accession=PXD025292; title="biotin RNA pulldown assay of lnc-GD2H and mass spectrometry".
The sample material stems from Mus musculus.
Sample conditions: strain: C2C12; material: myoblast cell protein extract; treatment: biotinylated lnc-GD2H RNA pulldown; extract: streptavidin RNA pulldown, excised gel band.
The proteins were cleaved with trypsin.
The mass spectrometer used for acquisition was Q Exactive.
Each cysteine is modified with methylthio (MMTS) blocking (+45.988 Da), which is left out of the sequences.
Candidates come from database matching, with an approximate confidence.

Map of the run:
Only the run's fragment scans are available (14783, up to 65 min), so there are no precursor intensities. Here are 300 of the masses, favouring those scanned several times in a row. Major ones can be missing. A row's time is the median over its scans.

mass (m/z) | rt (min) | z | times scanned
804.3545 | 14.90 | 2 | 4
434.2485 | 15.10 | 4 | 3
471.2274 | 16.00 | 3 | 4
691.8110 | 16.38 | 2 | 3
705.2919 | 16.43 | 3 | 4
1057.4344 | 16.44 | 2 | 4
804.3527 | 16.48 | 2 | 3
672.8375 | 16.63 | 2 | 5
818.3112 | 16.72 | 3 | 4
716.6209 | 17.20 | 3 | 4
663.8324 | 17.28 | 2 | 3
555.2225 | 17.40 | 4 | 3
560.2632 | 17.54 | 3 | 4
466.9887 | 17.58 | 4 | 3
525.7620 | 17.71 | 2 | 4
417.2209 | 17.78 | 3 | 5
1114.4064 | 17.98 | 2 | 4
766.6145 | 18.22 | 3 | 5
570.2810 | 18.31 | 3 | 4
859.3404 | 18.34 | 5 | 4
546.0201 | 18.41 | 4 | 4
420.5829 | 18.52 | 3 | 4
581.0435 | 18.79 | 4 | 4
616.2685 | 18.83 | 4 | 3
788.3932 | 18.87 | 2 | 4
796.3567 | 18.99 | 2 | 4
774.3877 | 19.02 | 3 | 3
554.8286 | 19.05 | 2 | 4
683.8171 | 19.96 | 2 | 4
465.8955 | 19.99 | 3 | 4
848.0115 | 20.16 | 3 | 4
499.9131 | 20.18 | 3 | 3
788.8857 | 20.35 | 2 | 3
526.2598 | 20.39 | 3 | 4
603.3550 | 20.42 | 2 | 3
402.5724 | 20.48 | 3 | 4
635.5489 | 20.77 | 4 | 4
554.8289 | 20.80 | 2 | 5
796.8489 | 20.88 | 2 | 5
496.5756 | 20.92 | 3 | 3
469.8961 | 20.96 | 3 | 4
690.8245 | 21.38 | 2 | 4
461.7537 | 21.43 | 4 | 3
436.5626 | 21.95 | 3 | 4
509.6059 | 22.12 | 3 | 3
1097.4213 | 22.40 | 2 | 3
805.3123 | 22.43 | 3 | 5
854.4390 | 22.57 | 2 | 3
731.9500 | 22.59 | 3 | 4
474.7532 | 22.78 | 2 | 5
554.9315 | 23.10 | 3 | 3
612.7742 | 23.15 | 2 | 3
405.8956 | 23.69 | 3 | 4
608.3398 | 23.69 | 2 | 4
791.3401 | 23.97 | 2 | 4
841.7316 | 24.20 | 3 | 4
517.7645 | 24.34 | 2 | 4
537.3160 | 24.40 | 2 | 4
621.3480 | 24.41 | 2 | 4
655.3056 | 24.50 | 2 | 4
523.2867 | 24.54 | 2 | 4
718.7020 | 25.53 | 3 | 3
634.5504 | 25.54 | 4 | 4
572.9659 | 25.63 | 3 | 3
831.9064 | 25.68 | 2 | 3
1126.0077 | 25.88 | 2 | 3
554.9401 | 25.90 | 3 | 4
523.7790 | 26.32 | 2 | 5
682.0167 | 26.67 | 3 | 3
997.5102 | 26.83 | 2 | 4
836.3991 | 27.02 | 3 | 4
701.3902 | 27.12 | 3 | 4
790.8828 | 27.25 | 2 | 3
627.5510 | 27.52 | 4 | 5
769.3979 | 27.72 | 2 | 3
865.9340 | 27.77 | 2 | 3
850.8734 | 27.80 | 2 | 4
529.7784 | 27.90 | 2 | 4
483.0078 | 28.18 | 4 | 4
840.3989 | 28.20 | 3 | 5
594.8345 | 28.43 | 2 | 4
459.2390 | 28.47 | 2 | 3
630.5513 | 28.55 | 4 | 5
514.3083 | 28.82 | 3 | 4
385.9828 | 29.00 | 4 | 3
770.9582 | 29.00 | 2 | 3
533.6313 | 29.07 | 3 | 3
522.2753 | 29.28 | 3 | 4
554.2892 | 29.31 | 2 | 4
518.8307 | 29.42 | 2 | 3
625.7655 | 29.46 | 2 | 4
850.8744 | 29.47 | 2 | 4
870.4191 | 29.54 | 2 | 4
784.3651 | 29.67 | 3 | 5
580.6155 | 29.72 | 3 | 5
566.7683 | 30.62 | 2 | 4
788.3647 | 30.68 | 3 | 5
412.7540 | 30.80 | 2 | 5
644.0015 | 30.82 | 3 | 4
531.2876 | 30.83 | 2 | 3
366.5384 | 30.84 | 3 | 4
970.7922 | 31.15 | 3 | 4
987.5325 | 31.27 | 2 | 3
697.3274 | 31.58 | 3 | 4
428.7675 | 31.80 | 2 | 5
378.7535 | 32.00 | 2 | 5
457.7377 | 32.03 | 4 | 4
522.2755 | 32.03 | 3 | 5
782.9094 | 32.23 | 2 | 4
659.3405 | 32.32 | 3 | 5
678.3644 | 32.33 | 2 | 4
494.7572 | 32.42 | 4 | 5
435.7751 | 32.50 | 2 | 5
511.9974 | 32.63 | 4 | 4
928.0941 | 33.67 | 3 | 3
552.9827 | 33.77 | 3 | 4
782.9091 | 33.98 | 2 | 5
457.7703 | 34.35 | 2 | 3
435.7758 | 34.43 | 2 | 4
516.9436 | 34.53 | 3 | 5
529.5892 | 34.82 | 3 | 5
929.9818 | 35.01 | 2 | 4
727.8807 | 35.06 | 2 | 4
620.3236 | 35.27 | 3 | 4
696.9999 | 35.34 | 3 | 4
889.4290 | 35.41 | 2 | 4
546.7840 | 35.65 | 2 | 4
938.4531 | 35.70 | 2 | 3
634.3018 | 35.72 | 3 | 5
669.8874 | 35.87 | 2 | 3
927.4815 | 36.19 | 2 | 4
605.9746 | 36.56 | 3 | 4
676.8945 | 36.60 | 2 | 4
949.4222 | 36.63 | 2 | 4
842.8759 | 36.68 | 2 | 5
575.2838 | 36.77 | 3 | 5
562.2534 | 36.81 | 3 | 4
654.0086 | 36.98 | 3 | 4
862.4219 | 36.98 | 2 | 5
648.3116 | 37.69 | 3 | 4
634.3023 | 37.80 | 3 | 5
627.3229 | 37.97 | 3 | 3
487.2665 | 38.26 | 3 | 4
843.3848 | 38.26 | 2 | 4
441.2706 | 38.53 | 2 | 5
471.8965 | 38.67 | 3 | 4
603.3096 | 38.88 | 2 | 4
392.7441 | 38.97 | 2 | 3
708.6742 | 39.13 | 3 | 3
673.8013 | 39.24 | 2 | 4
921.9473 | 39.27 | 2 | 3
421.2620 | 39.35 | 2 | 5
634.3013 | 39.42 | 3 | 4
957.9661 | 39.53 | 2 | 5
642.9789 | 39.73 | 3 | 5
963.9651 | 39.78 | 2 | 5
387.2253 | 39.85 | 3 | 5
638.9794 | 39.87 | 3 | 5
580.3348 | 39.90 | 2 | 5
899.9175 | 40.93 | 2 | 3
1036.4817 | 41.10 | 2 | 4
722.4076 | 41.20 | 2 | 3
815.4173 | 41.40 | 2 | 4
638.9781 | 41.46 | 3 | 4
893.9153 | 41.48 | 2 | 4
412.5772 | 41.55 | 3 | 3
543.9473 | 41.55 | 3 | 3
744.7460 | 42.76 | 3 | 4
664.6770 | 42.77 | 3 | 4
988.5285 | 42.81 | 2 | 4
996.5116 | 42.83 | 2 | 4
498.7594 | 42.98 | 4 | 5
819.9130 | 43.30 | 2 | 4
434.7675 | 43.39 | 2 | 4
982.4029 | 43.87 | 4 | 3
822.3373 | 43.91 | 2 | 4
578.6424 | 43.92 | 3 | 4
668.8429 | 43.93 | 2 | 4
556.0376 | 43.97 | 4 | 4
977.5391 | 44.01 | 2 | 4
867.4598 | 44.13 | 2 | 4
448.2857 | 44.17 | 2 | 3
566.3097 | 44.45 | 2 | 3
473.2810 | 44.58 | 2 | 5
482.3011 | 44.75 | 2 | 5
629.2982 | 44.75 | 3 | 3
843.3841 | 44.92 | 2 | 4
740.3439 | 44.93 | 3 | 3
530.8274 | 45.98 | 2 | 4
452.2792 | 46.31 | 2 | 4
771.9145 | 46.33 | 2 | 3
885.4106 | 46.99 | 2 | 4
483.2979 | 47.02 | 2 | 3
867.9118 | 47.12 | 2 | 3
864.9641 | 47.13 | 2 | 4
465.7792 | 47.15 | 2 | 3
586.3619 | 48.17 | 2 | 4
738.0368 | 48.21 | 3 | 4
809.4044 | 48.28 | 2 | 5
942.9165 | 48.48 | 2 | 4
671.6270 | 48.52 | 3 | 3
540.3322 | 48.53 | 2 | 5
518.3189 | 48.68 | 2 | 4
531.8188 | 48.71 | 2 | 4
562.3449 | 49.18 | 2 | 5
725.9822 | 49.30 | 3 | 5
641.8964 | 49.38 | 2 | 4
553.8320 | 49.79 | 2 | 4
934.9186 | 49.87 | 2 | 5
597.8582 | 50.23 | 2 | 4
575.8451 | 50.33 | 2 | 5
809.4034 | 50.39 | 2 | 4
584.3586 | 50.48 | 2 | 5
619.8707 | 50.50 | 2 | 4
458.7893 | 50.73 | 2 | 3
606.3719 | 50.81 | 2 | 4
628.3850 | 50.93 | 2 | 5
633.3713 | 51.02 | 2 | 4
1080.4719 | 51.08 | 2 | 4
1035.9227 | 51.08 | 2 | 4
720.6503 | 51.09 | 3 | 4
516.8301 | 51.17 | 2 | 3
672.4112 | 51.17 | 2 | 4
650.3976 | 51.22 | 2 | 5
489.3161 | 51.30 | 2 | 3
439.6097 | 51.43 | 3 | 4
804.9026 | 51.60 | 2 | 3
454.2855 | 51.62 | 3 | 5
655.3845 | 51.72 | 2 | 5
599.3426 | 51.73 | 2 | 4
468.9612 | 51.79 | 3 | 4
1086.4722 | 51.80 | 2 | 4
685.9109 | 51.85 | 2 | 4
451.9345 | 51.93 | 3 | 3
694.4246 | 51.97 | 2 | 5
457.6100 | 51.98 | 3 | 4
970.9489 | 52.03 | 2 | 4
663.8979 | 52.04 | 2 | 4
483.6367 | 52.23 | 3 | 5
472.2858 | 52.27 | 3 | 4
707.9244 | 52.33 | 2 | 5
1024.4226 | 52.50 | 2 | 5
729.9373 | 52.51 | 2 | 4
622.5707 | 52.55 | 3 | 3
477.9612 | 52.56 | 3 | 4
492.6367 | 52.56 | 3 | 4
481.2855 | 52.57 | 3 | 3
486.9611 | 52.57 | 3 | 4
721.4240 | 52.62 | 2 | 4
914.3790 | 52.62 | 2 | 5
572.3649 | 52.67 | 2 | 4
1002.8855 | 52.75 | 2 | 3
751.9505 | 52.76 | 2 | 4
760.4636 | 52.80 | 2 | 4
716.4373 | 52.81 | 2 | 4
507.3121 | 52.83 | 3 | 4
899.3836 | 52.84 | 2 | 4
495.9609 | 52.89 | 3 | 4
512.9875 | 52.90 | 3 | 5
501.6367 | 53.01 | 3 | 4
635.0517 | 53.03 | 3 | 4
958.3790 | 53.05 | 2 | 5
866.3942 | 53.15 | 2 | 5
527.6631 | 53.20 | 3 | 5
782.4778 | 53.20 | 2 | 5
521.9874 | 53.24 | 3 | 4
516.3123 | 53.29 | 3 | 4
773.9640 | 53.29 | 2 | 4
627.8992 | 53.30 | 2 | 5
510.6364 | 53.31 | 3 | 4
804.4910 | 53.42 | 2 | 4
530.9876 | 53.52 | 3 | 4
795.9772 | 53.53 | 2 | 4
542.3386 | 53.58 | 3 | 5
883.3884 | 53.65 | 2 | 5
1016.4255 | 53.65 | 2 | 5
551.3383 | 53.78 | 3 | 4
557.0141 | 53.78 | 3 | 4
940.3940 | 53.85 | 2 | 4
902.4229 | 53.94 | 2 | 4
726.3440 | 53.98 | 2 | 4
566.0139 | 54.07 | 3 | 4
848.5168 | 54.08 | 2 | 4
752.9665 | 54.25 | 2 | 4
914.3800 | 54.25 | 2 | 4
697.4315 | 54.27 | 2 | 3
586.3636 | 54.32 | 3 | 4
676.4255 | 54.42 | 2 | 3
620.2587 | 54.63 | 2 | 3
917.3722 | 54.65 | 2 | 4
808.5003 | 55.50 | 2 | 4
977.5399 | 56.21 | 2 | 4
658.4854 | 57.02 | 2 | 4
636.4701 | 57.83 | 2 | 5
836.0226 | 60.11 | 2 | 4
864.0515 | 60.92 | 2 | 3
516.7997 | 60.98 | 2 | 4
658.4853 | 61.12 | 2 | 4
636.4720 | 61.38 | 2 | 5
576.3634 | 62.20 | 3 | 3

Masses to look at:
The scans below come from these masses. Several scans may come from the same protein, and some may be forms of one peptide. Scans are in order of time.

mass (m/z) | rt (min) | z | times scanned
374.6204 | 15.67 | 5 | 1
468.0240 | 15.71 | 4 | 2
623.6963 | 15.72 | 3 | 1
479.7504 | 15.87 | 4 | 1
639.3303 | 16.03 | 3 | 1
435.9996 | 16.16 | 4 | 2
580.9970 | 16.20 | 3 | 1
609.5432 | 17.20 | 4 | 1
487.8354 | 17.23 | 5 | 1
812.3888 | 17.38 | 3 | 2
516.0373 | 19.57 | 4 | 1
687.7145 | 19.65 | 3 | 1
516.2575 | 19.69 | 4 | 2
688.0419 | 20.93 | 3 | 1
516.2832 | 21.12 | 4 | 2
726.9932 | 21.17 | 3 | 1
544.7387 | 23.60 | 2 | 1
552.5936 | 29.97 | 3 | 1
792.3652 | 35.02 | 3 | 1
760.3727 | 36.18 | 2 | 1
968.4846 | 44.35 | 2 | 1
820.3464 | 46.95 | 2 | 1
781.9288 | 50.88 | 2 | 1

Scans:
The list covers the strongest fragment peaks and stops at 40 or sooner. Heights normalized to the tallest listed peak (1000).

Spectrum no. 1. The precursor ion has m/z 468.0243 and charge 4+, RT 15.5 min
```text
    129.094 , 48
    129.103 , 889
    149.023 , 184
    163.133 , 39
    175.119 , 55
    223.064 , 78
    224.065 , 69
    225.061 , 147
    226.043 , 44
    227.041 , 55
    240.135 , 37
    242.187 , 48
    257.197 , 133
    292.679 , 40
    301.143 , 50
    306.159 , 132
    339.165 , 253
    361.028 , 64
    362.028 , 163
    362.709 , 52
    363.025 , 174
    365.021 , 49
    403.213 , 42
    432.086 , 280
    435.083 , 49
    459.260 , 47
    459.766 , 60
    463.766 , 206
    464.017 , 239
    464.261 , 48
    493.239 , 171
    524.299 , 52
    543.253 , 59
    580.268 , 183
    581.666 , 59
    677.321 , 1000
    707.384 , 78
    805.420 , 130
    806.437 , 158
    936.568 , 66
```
Putative peptide: KARPSPSVIKKPSGSSSR
How sure: fairly confident
Lower-ranked matches: none close
Source protein: Heterochromatin protein 1-binding protein 3 (Hp1bp3, Q3TEA8)
Fragment assignments: 175.119 y1 | 242.187 int(IK) | 257.197 int(KK) | 339.165 y7++ | 362.709 b7++ | 403.213 y8++ | 463.766 precursor-NH3++++ | 464.017 precursor-NH3++++ 13C | 493.239 y5 | 580.268 y6 | 677.321 y7 | 707.384 b7-NH3 | 805.420 y8 | 936.568 b9

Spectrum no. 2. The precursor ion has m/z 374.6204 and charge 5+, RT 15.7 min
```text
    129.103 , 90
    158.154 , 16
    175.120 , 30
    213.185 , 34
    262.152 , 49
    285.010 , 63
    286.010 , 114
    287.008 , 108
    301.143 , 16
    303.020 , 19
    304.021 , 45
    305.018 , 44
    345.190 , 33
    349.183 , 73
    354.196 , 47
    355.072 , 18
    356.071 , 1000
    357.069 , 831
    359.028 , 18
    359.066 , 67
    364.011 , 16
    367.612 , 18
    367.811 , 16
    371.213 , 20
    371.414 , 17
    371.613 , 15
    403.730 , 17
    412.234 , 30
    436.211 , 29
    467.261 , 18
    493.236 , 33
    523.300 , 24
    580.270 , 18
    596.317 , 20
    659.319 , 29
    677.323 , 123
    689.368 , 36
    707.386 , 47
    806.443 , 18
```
The same neutral mass as scan 1, in a different charge state and at about the same time. Shared peaks include that scan's y1, y5, y6 and y7.
Putative peptide: KARPSPSVIKKPSGSSSR
How sure: fairly confident
Lower-ranked matches: none close
Source protein: Heterochromatin protein 1-binding protein 3 (Hp1bp3, Q3TEA8)
Fragment assignments: 175.120 y1 | 262.152 y2 | 349.183 y3 | 354.196 b7-NH3++ | 371.213 precursor-NH3^5 | 371.414 precursor-NH3^5 13C | 371.613 precursor-NH3^5 13C2 | 403.730 b8-NH3++ | 467.261 y9++ | 493.236 y5 | 523.300 b5-NH3 | 580.270 y6 | 659.319 y7-H2O | 677.323 y7 | 707.386 b7-NH3

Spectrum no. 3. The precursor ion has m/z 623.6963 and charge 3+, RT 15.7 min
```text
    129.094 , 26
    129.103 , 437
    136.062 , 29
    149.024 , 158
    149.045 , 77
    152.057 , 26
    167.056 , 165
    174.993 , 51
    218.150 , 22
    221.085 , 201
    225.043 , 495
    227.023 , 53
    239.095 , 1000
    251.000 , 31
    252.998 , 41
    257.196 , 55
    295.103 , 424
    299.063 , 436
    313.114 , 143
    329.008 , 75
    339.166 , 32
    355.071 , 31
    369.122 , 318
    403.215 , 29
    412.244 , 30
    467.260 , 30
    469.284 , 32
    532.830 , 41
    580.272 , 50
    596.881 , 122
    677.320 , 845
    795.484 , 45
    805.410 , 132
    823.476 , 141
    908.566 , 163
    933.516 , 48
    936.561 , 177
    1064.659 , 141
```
The same neutral mass as scan 1, in a different charge state and at about the same time. The peaks in common include that scan's b9, y6, y7, y7++, y8 and y8++.
Putative peptide: KARPSPSVIKKPSGSSSR
How sure: fairly confident
Lower-ranked matches: none close
Source protein: Heterochromatin protein 1-binding protein 3 (Hp1bp3, Q3TEA8)
Fragment assignments: 339.166 y7++ | 403.215 y8++ | 412.244 b8++ | 467.260 y9++ | 532.830 b10++ | 580.272 y6 | 596.881 b11++ | 677.320 y7 | 795.484 a8 | 805.410 y8 | 823.476 b8 | 908.566 a9 | 933.516 y9 | 936.561 b9 | 1064.659 b10

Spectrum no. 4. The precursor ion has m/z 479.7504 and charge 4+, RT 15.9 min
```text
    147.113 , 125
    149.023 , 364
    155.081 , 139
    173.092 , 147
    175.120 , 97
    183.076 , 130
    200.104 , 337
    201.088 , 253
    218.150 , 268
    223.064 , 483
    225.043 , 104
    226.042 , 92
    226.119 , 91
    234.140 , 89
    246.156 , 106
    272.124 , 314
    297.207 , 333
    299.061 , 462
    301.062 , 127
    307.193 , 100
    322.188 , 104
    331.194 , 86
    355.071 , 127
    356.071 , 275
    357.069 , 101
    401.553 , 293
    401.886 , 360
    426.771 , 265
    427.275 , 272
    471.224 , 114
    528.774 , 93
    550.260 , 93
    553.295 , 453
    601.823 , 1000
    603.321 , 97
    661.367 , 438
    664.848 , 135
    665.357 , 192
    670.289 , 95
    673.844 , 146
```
Putative peptide: AQAEAVGSPGTSAKDKAEAK
How sure: fairly confident
Lower-ranked matches: none close
Source protein: Melanoma-associated antigen B4 (Mageb4, A2A9R3)
Fragment assignments: 147.113 y1 | 183.076 b2-NH3 | 200.104 b2 | 218.150 y2 | 272.124 int(AEA) | 401.553 y12+++ | 401.886 y12+++ 13C | 471.224 b5 | 553.295 y11++ | 601.823 y12++ | 664.848 y14-H2O++ | 673.844 y14++

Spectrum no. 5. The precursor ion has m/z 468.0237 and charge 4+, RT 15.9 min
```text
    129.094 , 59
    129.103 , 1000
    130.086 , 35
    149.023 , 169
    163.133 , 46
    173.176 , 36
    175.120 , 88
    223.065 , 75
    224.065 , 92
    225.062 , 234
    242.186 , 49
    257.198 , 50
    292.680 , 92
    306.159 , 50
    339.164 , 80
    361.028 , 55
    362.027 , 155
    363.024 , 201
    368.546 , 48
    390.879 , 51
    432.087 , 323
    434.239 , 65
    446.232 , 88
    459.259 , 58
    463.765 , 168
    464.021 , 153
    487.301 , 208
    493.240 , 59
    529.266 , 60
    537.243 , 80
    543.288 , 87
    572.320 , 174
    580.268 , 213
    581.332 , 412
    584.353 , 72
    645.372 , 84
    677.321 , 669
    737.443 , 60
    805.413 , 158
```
Same neutral mass as scan 2, in a different charge state and at about the same time. The peaks in common include scan 2's y1, y5, y6 and y7.
Putative peptide: KARPSPSVIKKPSGSSSR
How sure: fairly confident
Lower-ranked matches: none close
Source protein: Heterochromatin protein 1-binding protein 3 (Hp1bp3, Q3TEA8)
Fragment assignments: 175.120 y1 | 339.164 y7++ | 463.765 precursor-NH3++++ | 464.021 precursor-NH3++++ 13C | 493.240 y5 | 580.268 y6 | 581.332 int(PSPSVI) | 677.321 y7 | 805.413 y8

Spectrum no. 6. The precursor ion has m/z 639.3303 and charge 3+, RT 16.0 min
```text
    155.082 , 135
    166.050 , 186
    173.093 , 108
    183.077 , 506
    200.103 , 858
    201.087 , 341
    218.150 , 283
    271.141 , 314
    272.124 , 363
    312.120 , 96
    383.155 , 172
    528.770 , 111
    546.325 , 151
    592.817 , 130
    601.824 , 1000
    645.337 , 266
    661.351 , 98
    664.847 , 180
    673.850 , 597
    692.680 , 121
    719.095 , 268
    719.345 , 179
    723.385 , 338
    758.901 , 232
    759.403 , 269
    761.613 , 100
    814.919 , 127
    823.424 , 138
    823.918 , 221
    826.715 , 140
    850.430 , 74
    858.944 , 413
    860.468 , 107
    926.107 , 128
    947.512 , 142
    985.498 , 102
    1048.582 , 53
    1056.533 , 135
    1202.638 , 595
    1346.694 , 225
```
Same neutral mass as scan 4, in a different charge state and at about the same time. Shared peaks include scan 4's b2, y2, y12++ and y14++.
Putative peptide: AQAEAVGSPGTSAKDKAEAK
How sure: confident
Lower-ranked matches: none close
Source protein: Melanoma-associated antigen B4 (Mageb4, A2A9R3)
Fragment assignments: 155.082 int(PG) | 173.093 int(AE-CO) | 183.077 b2-NH3 | 200.103 b2 | 201.087 int(AE) | 218.150 y2 | 271.141 b3 | 272.124 int(AEA) | 383.155 b4-NH3 | 546.325 y5 | 592.817 y12-H2O++ | 601.824 y12++ | 645.337 y13++ | 661.351 y6 | 664.847 y14-H2O++ | 673.850 y14++ | 723.385 y15++ | 758.901 y16++ | 759.403 y16++ 13C | 814.919 y17-NH3++ | 823.424 y17++ | 850.430 y18-NH3++ | 858.944 y18++ | 947.512 y9 | 1202.638 y12 | 1346.694 y14

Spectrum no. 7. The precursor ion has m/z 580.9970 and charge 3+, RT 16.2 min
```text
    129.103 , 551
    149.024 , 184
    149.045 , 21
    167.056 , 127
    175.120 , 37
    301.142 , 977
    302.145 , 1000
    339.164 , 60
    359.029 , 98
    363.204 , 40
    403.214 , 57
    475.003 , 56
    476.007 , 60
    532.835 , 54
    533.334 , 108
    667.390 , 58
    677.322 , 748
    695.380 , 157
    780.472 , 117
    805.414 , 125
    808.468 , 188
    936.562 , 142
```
Relative to scan 2, the neutral mass is about 128.10 Da lighter. Recurring here: scan 2's y1 and y7. Shifted by that mass, divided by the ion's charge: scan 2's y9++ to 403.214 (y8++ here).
Putative peptide: ARPSPSVIKKPSGSSSR
How sure: fairly confident
Lower-ranked matches: none close
Source protein: Heterochromatin protein 1-binding protein 3 (Hp1bp3, Q3TEA8)
Fragment assignments: 175.120 y1 | 339.164 y7++ | 403.214 y8++ | 532.835 b10++ | 667.390 a7 | 677.322 y7 | 695.380 b7 | 780.472 a8 | 805.414 y8 | 808.468 b8 | 936.562 b9

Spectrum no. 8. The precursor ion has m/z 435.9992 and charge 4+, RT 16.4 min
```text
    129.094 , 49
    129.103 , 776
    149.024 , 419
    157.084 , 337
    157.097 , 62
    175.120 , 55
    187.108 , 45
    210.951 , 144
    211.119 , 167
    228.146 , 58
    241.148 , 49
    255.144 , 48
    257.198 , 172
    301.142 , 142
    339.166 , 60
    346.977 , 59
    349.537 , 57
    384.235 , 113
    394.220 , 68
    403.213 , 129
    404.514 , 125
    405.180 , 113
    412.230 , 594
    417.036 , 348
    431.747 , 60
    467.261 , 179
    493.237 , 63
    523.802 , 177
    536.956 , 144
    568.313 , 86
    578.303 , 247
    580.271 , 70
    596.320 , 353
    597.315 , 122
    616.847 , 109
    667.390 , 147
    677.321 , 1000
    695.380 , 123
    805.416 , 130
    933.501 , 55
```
The same neutral mass as scan 7, in a different charge state and at about the same time. Recurring here: scan 7's b7, y1, y7, y7++, y8 and y8++.
Putative peptide: ARPSPSVIKKPSGSSSR
How sure: confident
Lower-ranked matches: none close
Source protein: Heterochromatin protein 1-binding protein 3 (Hp1bp3, Q3TEA8)
Fragment assignments: 175.120 y1 | 187.108 int(SV) | 211.119 b2-NH3 | 228.146 b2 | 255.144 b5++ | 257.198 int(KK) | 339.166 y7++ | 349.537 y10+++ | 384.235 a4 | 394.220 b4-H2O | 403.213 y8++ | 412.230 b4 | 431.747 precursor-NH3++++ | 467.261 y9++ | 493.237 y5 | 523.802 y10++ | 578.303 b6-H2O | 580.271 y6 | 596.320 b6 | 616.847 y12++ | 667.390 a7 | 677.321 y7 | 695.380 b7 | 805.416 y8 | 933.501 y9

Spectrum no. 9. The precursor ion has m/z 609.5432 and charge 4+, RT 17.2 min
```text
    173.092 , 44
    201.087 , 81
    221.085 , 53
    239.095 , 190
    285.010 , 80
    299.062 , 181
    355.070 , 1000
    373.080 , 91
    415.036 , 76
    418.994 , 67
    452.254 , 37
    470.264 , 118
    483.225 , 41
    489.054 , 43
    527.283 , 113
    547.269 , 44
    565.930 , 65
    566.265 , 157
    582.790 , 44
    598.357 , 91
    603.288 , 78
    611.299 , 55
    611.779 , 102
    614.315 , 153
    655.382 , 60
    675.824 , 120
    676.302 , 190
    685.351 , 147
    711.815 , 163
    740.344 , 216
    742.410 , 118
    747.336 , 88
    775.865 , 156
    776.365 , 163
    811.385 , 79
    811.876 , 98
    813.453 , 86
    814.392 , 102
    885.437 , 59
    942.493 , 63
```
Putative peptide: KKNQEAGHEAAGEEAAEASGPPEK
How sure: fairly confident
Lower-ranked matches: none close
Source protein: Cell growth-regulating nucleolar protein (Lyar, Q08288)
Fragment assignments: 452.254 y4-H2O | 470.264 y4 | 527.283 y5 | 547.269 b10++ | 582.790 b11++ | 611.299 b12++ | 614.315 y6 | 675.824 b13++ | 685.351 y7 | 740.344 b14++ | 775.865 b15++ | 776.365 b15++ 13C | 811.385 b16++ | 814.392 y8 | 885.437 y9

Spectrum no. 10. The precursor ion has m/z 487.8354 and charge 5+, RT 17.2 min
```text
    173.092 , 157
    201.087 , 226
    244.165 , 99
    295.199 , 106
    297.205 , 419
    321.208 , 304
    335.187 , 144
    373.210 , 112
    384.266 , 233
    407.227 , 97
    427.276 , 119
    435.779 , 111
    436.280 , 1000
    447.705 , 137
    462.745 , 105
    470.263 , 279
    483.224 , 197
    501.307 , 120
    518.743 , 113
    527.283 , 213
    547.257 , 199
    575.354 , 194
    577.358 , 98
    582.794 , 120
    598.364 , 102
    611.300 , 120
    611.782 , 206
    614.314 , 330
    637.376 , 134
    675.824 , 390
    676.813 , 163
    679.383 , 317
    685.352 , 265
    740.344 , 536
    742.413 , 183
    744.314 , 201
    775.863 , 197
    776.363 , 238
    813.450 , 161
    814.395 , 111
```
The same neutral mass as scan 9, in a different charge state and at about the same time. The peaks in common include scan 9's b13++, b14++, b15++, y4, y5, y6, y7 and y8.
Putative peptide: KKNQEAGHEAAGEEAAEASGPPEK
How sure: fairly confident
Lower-ranked matches: none close
Source protein: Cell growth-regulating nucleolar protein (Lyar, Q08288)
Fragment assignments: 373.210 y3 | 470.263 y4 | 527.283 y5 | 582.794 b11++ | 611.300 b12++ | 614.314 y6 | 675.824 b13++ | 685.352 y7 | 740.344 b14++ | 775.863 b15++ | 776.363 b15++ 13C | 814.395 y8

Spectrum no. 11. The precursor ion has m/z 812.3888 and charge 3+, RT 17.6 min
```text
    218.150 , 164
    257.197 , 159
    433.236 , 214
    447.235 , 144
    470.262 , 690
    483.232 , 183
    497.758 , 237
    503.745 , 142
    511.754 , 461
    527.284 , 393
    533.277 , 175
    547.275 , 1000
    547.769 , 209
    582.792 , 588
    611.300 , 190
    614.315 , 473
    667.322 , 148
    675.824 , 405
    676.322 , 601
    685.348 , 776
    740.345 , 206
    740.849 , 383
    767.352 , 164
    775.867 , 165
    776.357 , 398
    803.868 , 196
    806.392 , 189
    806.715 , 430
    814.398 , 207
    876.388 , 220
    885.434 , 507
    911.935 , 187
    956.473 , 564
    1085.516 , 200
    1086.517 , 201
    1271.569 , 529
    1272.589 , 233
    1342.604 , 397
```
The same neutral mass as scan 9, at another charge and at about the same time. Shared peaks include scan 9's b14++, b15++, y4, y5, y6, y7, y8 and y9.
Putative peptide: KKNQEAGHEAAGEEAAEASGPPEK
How sure: confident
Lower-ranked matches: none close
Source protein: Cell growth-regulating nucleolar protein (Lyar, Q08288)
Fragment assignments: 257.197 b2 | 447.235 b8++ | 470.262 y4 | 511.754 b9++ | 527.284 y5 | 547.275 b10++ | 582.792 b11++ | 611.300 b12++ | 614.315 y6 | 667.322 b13-NH3++ | 675.824 b13++ | 676.322 b13++ 13C | 685.348 y7 | 740.345 b14++ | 767.352 b15-NH3++ | 775.867 b15++ | 806.392 precursor-H2O+++ | 806.715 precursor-NH3+++ | 814.398 y8 | 885.434 y9 | 956.473 y10 | 1085.516 y11 | 1086.517 y11 13C | 1271.569 y13 | 1342.604 y14

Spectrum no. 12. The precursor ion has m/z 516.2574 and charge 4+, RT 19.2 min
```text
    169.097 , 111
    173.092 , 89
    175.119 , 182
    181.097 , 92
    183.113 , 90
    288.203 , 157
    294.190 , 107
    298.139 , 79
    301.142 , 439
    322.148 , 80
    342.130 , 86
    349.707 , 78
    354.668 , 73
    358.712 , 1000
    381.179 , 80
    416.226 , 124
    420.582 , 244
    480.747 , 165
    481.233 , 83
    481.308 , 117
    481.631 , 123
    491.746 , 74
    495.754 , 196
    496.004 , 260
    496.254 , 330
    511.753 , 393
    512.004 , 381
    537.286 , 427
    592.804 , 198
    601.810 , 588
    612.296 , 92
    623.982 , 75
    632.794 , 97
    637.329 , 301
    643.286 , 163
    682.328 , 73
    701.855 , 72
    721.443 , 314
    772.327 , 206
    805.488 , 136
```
Putative peptide: unassigned

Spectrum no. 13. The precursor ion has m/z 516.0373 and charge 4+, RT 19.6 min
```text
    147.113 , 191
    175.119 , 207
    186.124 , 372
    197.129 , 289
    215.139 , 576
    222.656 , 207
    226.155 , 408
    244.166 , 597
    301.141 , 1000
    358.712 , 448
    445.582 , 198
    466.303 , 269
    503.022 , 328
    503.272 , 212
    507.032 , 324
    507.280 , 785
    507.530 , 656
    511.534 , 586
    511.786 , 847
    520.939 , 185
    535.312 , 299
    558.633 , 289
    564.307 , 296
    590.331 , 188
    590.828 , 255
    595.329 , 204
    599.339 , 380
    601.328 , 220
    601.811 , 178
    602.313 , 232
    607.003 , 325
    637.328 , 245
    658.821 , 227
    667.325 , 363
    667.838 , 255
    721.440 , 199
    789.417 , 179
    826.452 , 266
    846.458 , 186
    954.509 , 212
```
Putative peptide: ELKLENHQENLRGQKPK
How sure: confident
Lower-ranked matches: none close
Source protein: Cell growth-regulating nucleolar protein (Lyar, Q08288)
Fragment assignments: 147.113 y1 | 215.139 a2 | 226.155 y2-H2O | 244.166 y2 | 445.582 y11+++ | 466.303 b4-H2O | 511.534 precursor-H2O++++ | 511.786 precursor-H2O++++ 13C | 535.312 y9++ | 564.307 y14+++ | 590.331 y10-H2O++ | 590.828 y10-NH3++ | 599.339 y10++ | 607.003 y15+++ | 789.417 y13++ | 846.458 b7-H2O

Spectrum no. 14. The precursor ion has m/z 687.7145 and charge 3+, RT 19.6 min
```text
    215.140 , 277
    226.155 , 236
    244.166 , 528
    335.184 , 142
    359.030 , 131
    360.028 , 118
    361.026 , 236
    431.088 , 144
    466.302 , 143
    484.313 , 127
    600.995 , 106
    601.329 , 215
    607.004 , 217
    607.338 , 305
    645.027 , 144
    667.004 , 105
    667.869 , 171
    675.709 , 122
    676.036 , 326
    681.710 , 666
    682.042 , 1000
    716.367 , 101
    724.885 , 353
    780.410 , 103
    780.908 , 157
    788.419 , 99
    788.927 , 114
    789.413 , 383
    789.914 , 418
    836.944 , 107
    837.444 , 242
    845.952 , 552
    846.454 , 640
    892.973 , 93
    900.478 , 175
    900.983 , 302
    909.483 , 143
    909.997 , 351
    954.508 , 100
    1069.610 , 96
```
The same neutral mass as scan 13, at another charge and at about the same time. Shared peaks include that scan's y2, y13++ and y15+++.
Putative peptide: ELKLENHQENLRGQKPK
How sure: fairly confident
Lower-ranked matches: none close
Source protein: Cell growth-regulating nucleolar protein (Lyar, Q08288)
Fragment assignments: 215.140 a2 | 226.155 y2-H2O | 244.166 y2 | 466.302 b4-H2O | 484.313 b4 | 607.004 y15+++ | 607.338 y15+++ 13C | 667.869 y11++ | 681.710 precursor-H2O+++ | 682.042 precursor-NH3+++ | 716.367 y12-NH3++ | 724.885 y12++ | 780.410 y13-H2O++ | 780.908 y13-NH3++ | 789.413 y13++ | 789.914 y13++ 13C | 836.944 y14-H2O++ | 837.444 y14-NH3++ | 845.952 y14++ | 846.454 b7-H2O | 900.478 b15-H2O++ | 900.983 b15-NH3++ | 909.483 b15++ | 909.997 y15++ | 1069.610 y9

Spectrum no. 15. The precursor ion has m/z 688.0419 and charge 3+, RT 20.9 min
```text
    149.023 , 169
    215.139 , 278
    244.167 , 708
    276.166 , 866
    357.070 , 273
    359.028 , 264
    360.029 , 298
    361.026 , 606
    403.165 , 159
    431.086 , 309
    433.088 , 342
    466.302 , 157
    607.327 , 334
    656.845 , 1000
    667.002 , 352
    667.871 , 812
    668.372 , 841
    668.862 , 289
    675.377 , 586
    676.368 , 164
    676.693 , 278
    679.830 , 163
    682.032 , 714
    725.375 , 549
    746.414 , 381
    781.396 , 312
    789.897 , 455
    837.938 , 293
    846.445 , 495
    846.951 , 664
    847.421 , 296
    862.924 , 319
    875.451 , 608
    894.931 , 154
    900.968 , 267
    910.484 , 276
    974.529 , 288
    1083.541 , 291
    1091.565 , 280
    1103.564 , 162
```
Compared with scan 14, this peptide measures about 0.98 Da heavier. Shared peaks include that scan's y2 and y11++. Moved by the same mass, divided by the ion's charge: scan 14's y12++ to 725.375, y13++ to 789.897, y14++ to 846.445, y15++ to 910.484, y15+++ to 607.327.
Putative peptide: ELKLEN[Deamidated]HQENLRGQKPK
How sure: fairly confident
Lower-ranked matches: none close
Source protein: Cell growth-regulating nucleolar protein (Lyar, Q08288)
Fragment assignments: 215.139 a2 | 244.167 y2 | 466.302 b4-H2O | 607.327 y15+++ | 667.871 y11++ | 668.372 y11++ 13C | 682.032 precursor-H2O+++ | 725.375 y12++ | 781.396 y13-NH3++ | 789.897 y13++ | 837.938 y14-NH3++ | 846.445 y14++ | 846.951 y14++ 13C | 847.421 b7-H2O | 900.968 b15-H2O++ | 910.484 y15++

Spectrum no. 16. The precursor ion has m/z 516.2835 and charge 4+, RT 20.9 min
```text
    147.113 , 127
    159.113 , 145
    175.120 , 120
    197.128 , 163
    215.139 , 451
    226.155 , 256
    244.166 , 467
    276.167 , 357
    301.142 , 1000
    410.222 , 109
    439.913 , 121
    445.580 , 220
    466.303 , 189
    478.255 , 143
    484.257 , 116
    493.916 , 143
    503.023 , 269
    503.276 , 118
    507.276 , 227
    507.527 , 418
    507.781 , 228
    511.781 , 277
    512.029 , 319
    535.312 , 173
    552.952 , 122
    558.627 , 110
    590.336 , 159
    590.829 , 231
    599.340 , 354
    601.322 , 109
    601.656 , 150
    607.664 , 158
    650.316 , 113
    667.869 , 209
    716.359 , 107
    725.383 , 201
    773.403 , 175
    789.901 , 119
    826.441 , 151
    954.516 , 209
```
The same neutral mass as scan 15, at another charge and at about the same time. Shared peaks include that scan's y2, y11++, y12++ and y13++.
Putative peptide: ELKLEN[Deamidated]HQENLRGQKPK
How sure: fairly confident
Lower-ranked matches: none close
Source protein: Cell growth-regulating nucleolar protein (Lyar, Q08288)
Fragment assignments: 147.113 y1 | 215.139 a2 | 226.155 y2-H2O | 244.166 y2 | 445.580 y11+++ | 466.303 b4-H2O | 511.781 precursor-H2O++++ | 512.029 precursor-NH3++++ | 535.312 y9++ | 590.336 y10-H2O++ | 590.829 y10-NH3++ | 599.340 y10++ | 667.869 y11++ | 725.383 y12++ | 789.901 y13++

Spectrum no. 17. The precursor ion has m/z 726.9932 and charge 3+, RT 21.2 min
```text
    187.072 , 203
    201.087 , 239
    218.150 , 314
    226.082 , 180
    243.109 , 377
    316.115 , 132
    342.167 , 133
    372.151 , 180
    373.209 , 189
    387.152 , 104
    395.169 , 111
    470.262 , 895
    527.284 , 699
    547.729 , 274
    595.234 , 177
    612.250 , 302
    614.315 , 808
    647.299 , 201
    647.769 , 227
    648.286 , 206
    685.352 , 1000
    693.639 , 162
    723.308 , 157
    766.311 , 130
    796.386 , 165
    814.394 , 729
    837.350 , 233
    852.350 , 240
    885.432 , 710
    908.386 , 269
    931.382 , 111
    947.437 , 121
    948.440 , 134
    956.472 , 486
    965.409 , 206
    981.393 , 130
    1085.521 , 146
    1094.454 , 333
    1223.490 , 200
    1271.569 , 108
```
Against scan 10, this peptide measures about 256.18 Da lighter. Recurring here: scan 10's y3, y4, y5, y6, y7 and y8. Moved by the same mass, divided by the ion's charge: scan 10's b13++ to 547.729 (b11++ here), b14++ to 612.250 (b12++ here), b15++ to 647.769 (b13++ here).
Putative peptide: NQEAGHEAAGEEAAEASGPPEK
How sure: confident
Lower-ranked matches: none close
Source protein: Cell growth-regulating nucleolar protein (Lyar, Q08288)
Fragment assignments: 187.072 int(GE) | 201.087 int(EA) | 226.082 b2-NH3 | 243.109 b2 | 316.115 int(GEE) | 372.151 b3 | 373.209 y3 | 387.152 int(AGEE) | 395.169 int(EAGH) | 470.262 y4 | 527.284 y5 | 547.729 b11++ | 612.250 b12++ | 614.315 y6 | 647.769 b13++ | 685.352 y7 | 766.311 b7 | 796.386 y8-H2O | 814.394 y8 | 837.350 b8 | 885.432 y9 | 908.386 b9 | 956.472 y10 | 965.409 b10 | 1085.521 y11 | 1094.454 b11 | 1223.490 b12 | 1271.569 y13

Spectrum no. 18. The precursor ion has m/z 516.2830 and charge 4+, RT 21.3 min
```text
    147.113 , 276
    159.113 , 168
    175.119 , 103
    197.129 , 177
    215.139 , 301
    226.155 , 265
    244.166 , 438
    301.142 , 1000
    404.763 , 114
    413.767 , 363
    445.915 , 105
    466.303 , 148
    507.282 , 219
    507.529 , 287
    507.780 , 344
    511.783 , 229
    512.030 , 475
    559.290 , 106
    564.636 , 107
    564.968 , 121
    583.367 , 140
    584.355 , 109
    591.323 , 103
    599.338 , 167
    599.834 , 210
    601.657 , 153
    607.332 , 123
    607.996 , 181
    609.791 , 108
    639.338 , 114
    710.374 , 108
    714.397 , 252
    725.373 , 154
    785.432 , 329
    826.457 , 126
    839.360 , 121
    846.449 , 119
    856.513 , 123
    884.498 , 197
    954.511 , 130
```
Same neutral mass as scan 15, in a different charge state and at about the same time. A modification may sit on another residue here, which would move the fragments between the two sites. Shared peaks include scan 15's y2, y12++, y14++ and y15+++.
Putative peptide: ELKLENHQEN[Deamidated]LRGQKPK
How sure: leaning
Lower-ranked matches: ELKLEN[Deamidated]HQENLRGQKPK (doubtful)
Positional isomers that this scan does not fully resolve.
Source protein: Cell growth-regulating nucleolar protein (Lyar, Q08288)
Fragment assignments (best match): 147.113 y1 | 215.139 a2 | 226.155 y2-H2O | 244.166 y2 | 413.767 y7++ | 445.915 y11+++ | 466.303 b4-H2O | 511.783 precursor-H2O++++ | 512.030 precursor-NH3++++ | 564.636 y14+++ | 564.968 y14+++ 13C | 591.323 y10-NH3++ | 599.834 y10++ | 607.332 y15+++ | 609.791 b10-H2O++ | 639.338 b16+++ | 710.374 b6-NH3 | 725.373 y12++ | 846.449 y14++

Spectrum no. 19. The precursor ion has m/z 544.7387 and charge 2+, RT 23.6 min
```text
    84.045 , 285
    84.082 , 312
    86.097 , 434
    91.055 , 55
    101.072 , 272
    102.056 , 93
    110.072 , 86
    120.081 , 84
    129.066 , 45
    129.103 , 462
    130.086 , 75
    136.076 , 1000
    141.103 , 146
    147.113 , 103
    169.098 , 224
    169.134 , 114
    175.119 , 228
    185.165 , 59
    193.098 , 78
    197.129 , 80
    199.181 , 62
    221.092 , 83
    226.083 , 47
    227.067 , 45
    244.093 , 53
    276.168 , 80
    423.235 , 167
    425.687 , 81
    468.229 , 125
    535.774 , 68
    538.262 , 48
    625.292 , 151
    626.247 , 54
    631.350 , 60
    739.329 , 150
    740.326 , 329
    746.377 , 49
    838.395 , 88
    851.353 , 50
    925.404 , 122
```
Putative peptide: YGQN[Deamidated]SDFTR
How sure: fairly confident
Lower-ranked matches: none close
Source protein: Signal recognition particle subunit SRP72 (Srp72, F8VQC1)
Fragment assignments: 84.045 Imm-Q-NH3 | 101.072 Imm-Q | 120.081 Imm-F | 136.076 Imm-Y | 175.119 y1 | 193.098 a2 | 221.092 b2 | 244.093 int(QN[Deamidated]) | 276.168 y2 | 423.235 y3 | 425.687 y7-H2O++ | 538.262 y4 | 625.292 y5 | 740.326 y6 | 851.353 y7-NH3 | 925.404 y8

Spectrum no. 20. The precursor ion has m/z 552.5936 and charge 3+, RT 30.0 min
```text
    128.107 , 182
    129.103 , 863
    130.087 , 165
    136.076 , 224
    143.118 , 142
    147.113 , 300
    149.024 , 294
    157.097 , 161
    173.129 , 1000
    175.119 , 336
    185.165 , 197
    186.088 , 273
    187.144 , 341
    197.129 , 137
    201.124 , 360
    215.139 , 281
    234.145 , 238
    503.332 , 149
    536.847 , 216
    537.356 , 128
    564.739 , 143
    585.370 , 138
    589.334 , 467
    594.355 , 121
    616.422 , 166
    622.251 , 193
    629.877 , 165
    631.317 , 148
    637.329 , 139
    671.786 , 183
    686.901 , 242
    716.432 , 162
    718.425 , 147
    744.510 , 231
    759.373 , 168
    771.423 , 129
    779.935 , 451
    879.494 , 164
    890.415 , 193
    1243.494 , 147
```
Putative peptide: VTLVDSSCKDQAESK
How sure: fairly confident
Lower-ranked matches: none close
Source protein: Melanoma-associated antigen B4 (Mageb4, A2A9R3)
Fragment assignments: 129.103 y1-H2O | 130.087 y1-NH3 | 147.113 y1 | 173.129 a2 | 201.124 b2 | 234.145 y2 | 564.739 y10++ | 622.251 y11++ | 671.786 y12++ | 1243.494 y11

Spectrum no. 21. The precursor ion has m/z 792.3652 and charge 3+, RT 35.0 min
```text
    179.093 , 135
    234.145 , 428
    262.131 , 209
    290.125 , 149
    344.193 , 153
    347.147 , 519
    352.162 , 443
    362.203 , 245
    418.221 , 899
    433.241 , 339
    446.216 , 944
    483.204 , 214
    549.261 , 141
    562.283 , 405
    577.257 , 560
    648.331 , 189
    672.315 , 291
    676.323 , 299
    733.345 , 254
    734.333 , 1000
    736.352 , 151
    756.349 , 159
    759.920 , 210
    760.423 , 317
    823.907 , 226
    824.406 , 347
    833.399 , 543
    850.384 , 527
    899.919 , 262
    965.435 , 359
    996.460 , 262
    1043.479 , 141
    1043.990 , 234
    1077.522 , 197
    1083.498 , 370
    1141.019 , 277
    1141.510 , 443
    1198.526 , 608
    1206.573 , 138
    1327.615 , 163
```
Putative peptide: unidentified

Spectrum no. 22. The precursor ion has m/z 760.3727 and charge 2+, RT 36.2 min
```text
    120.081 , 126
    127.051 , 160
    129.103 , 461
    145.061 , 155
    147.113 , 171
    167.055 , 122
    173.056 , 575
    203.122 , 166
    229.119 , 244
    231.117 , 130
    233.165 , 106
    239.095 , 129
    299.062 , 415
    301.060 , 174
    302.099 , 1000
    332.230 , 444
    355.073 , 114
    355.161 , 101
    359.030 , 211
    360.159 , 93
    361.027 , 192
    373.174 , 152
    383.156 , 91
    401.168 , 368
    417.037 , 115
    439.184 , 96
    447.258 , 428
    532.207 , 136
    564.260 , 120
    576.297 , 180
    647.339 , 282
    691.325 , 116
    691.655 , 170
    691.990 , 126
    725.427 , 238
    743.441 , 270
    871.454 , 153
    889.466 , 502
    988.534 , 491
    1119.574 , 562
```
Putative peptide: no confident match

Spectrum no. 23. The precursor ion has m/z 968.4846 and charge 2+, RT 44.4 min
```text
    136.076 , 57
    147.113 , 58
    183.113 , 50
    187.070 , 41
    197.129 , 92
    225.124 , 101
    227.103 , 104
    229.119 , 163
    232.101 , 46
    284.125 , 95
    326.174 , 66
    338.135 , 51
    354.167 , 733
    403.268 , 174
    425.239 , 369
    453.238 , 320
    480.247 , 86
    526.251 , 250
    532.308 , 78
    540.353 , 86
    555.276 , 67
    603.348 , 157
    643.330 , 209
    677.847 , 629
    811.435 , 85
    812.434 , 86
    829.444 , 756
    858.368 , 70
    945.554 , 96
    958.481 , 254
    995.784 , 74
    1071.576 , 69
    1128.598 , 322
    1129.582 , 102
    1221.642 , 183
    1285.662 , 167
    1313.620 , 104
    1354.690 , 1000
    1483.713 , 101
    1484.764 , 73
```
Putative peptide: [Gln->pyro-Glu]-QLEVEPEGLEPEAEKQK
How sure: confident
Lower-ranked matches: none close
Source protein: Lon protease homolog, mitochondrial (Lonp1, Q8CGK3)
Fragment assignments: 147.113 y1 | 187.070 int(EG) | 197.129 a2 | 225.124 b2 | 227.103 int(EP) | 229.119 int(EV) | 284.125 int(PEG) | 326.174 a3 | 354.167 b3 | 403.268 y3 | 425.239 a4 | 453.238 b4 | 526.251 int(PEGLE) | 532.308 y4 | 555.276 int(PEAEK) | 603.348 y5 | 677.847 y12++ | 811.435 y7-H2O | 812.434 y7-H2O 13C | 829.444 y7 | 958.481 y8 | 1071.576 y9 | 1128.598 y10 | 1354.690 y12

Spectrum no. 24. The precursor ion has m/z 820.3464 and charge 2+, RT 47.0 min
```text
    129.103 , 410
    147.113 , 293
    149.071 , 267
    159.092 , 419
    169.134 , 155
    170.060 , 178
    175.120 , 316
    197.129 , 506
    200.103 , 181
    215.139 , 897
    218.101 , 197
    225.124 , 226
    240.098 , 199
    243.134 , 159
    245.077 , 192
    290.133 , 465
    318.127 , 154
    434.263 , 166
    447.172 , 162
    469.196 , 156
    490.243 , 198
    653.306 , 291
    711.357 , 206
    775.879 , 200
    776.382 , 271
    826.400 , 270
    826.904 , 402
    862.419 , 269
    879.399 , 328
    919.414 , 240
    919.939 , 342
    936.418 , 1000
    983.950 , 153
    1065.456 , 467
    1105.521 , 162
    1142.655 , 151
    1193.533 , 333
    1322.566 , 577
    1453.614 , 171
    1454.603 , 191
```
Putative peptide: WMEQEGPEYWER
How sure: confident
Lower-ranked matches: none close
Source protein: H-2 class I histocompatibility antigen, Q10 alpha chain (H2-Q10, P01898) (or a close relative)
Fragment assignments: 159.092 Imm-W | 175.120 y1 | 290.133 a2 | 318.127 b2 | 447.172 b3 | 490.243 y3 | 653.306 y4 | 879.399 y6 | 936.418 y7 | 1065.456 y8 | 1193.533 y9 | 1322.566 y10 | 1453.614 y11

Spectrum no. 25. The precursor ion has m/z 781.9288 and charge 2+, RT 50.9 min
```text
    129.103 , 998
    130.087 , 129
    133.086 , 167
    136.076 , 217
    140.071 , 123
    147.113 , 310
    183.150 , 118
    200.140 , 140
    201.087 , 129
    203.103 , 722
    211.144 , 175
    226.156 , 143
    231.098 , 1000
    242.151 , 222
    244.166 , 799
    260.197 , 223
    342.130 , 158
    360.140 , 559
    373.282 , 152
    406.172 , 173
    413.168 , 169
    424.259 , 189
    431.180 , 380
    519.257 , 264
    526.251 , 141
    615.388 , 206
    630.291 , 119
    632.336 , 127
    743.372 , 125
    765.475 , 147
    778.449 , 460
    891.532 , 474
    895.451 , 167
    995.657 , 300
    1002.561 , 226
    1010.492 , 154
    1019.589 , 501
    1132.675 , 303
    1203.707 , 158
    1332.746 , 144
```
Putative peptide: TEEALQLYNQIIK
How sure: confident
Lower-ranked matches: none close
Source protein: Signal recognition particle subunit SRP72 (Srp72, F8VQC1)
Fragment assignments: 129.103 y1-H2O | 130.087 y1-NH3 | 136.076 Imm-Y | 147.113 y1 | 201.087 int(EA) | 203.103 a2 | 231.098 b2 | 242.151 int(LQ) | 260.197 y2 | 342.130 b3-H2O | 360.140 b3 | 373.282 y3 | 406.172 int(YNQ) | 413.168 b4-H2O | 431.180 b4 | 519.257 int(QLYN) | 526.251 b5-H2O | 615.388 y5 | 778.449 y6 | 891.532 y7 | 1002.561 y8-NH3 | 1019.589 y8 | 1132.675 y9 | 1203.707 y10 | 1332.746 y11

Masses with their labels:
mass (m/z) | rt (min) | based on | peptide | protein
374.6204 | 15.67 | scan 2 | KARPSPSVIKKPSGSSSR | Hp1bp3
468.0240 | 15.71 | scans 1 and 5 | KARPSPSVIKKPSGSSSR | Hp1bp3
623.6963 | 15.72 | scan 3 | KARPSPSVIKKPSGSSSR | Hp1bp3
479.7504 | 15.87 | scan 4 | AQAEAVGSPGTSAKDKAEAK | Mageb4
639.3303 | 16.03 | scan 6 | AQAEAVGSPGTSAKDKAEAK | Mageb4
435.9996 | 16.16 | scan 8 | ARPSPSVIKKPSGSSSR | Hp1bp3
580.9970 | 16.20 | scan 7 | ARPSPSVIKKPSGSSSR | Hp1bp3
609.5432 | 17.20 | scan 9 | KKNQEAGHEAAGEEAAEASGPPEK | Lyar
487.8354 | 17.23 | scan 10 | KKNQEAGHEAAGEEAAEASGPPEK | Lyar
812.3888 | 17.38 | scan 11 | KKNQEAGHEAAGEEAAEASGPPEK | Lyar
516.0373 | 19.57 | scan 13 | ELKLENHQENLRGQKPK | Lyar
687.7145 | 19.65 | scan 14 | ELKLENHQENLRGQKPK | Lyar
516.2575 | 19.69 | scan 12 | no label | -
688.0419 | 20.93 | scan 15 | ELKLEN[Deamidated]HQENLRGQKPK | Lyar
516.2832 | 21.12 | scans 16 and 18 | ELKLEN[Deamidated]HQENLRGQKPK | Lyar
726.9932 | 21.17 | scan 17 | NQEAGHEAAGEEAAEASGPPEK | Lyar
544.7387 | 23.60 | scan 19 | YGQN[Deamidated]SDFTR | Srp72
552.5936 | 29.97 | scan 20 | VTLVDSSCKDQAESK | Mageb4
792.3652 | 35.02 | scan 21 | no label | -
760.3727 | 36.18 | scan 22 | no label | -
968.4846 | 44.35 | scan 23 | [Gln->pyro-Glu]-QLEVEPEGLEPEAEKQK | Lonp1
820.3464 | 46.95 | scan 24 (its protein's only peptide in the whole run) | WMEQEGPEYWER | H2-Q10 (or a close relative) (rests on one peptide)
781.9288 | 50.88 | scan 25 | TEEALQLYNQIIK | Srp72

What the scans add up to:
- Scans 1, 2, 3, 5, 7 and 8: 2 peptides of Heterochromatin protein 1-binding protein 3 (Hp1bp3, Q3TEA8). These scans cover residues 509-526 of its 554 residues.
- Scans 4, 6 and 20: 2 peptides of Melanoma-associated antigen B4 (Mageb4, A2A9R3). These scans cover residues 318-337 and 353-367 of its 556 residues.
- Scans 9, 10, 11, 13, 14, 15, 16, 17 and 18: 3 peptides of Cell growth-regulating nucleolar protein (Lyar, Q08288). These scans cover residues 202-218 and 221-244 of its 388 residues.
- Scans 19 and 25: 2 peptides of Signal recognition particle subunit SRP72 (Srp72, F8VQC1). These scans cover residues 21-29 and 242-254 of its 671 residues.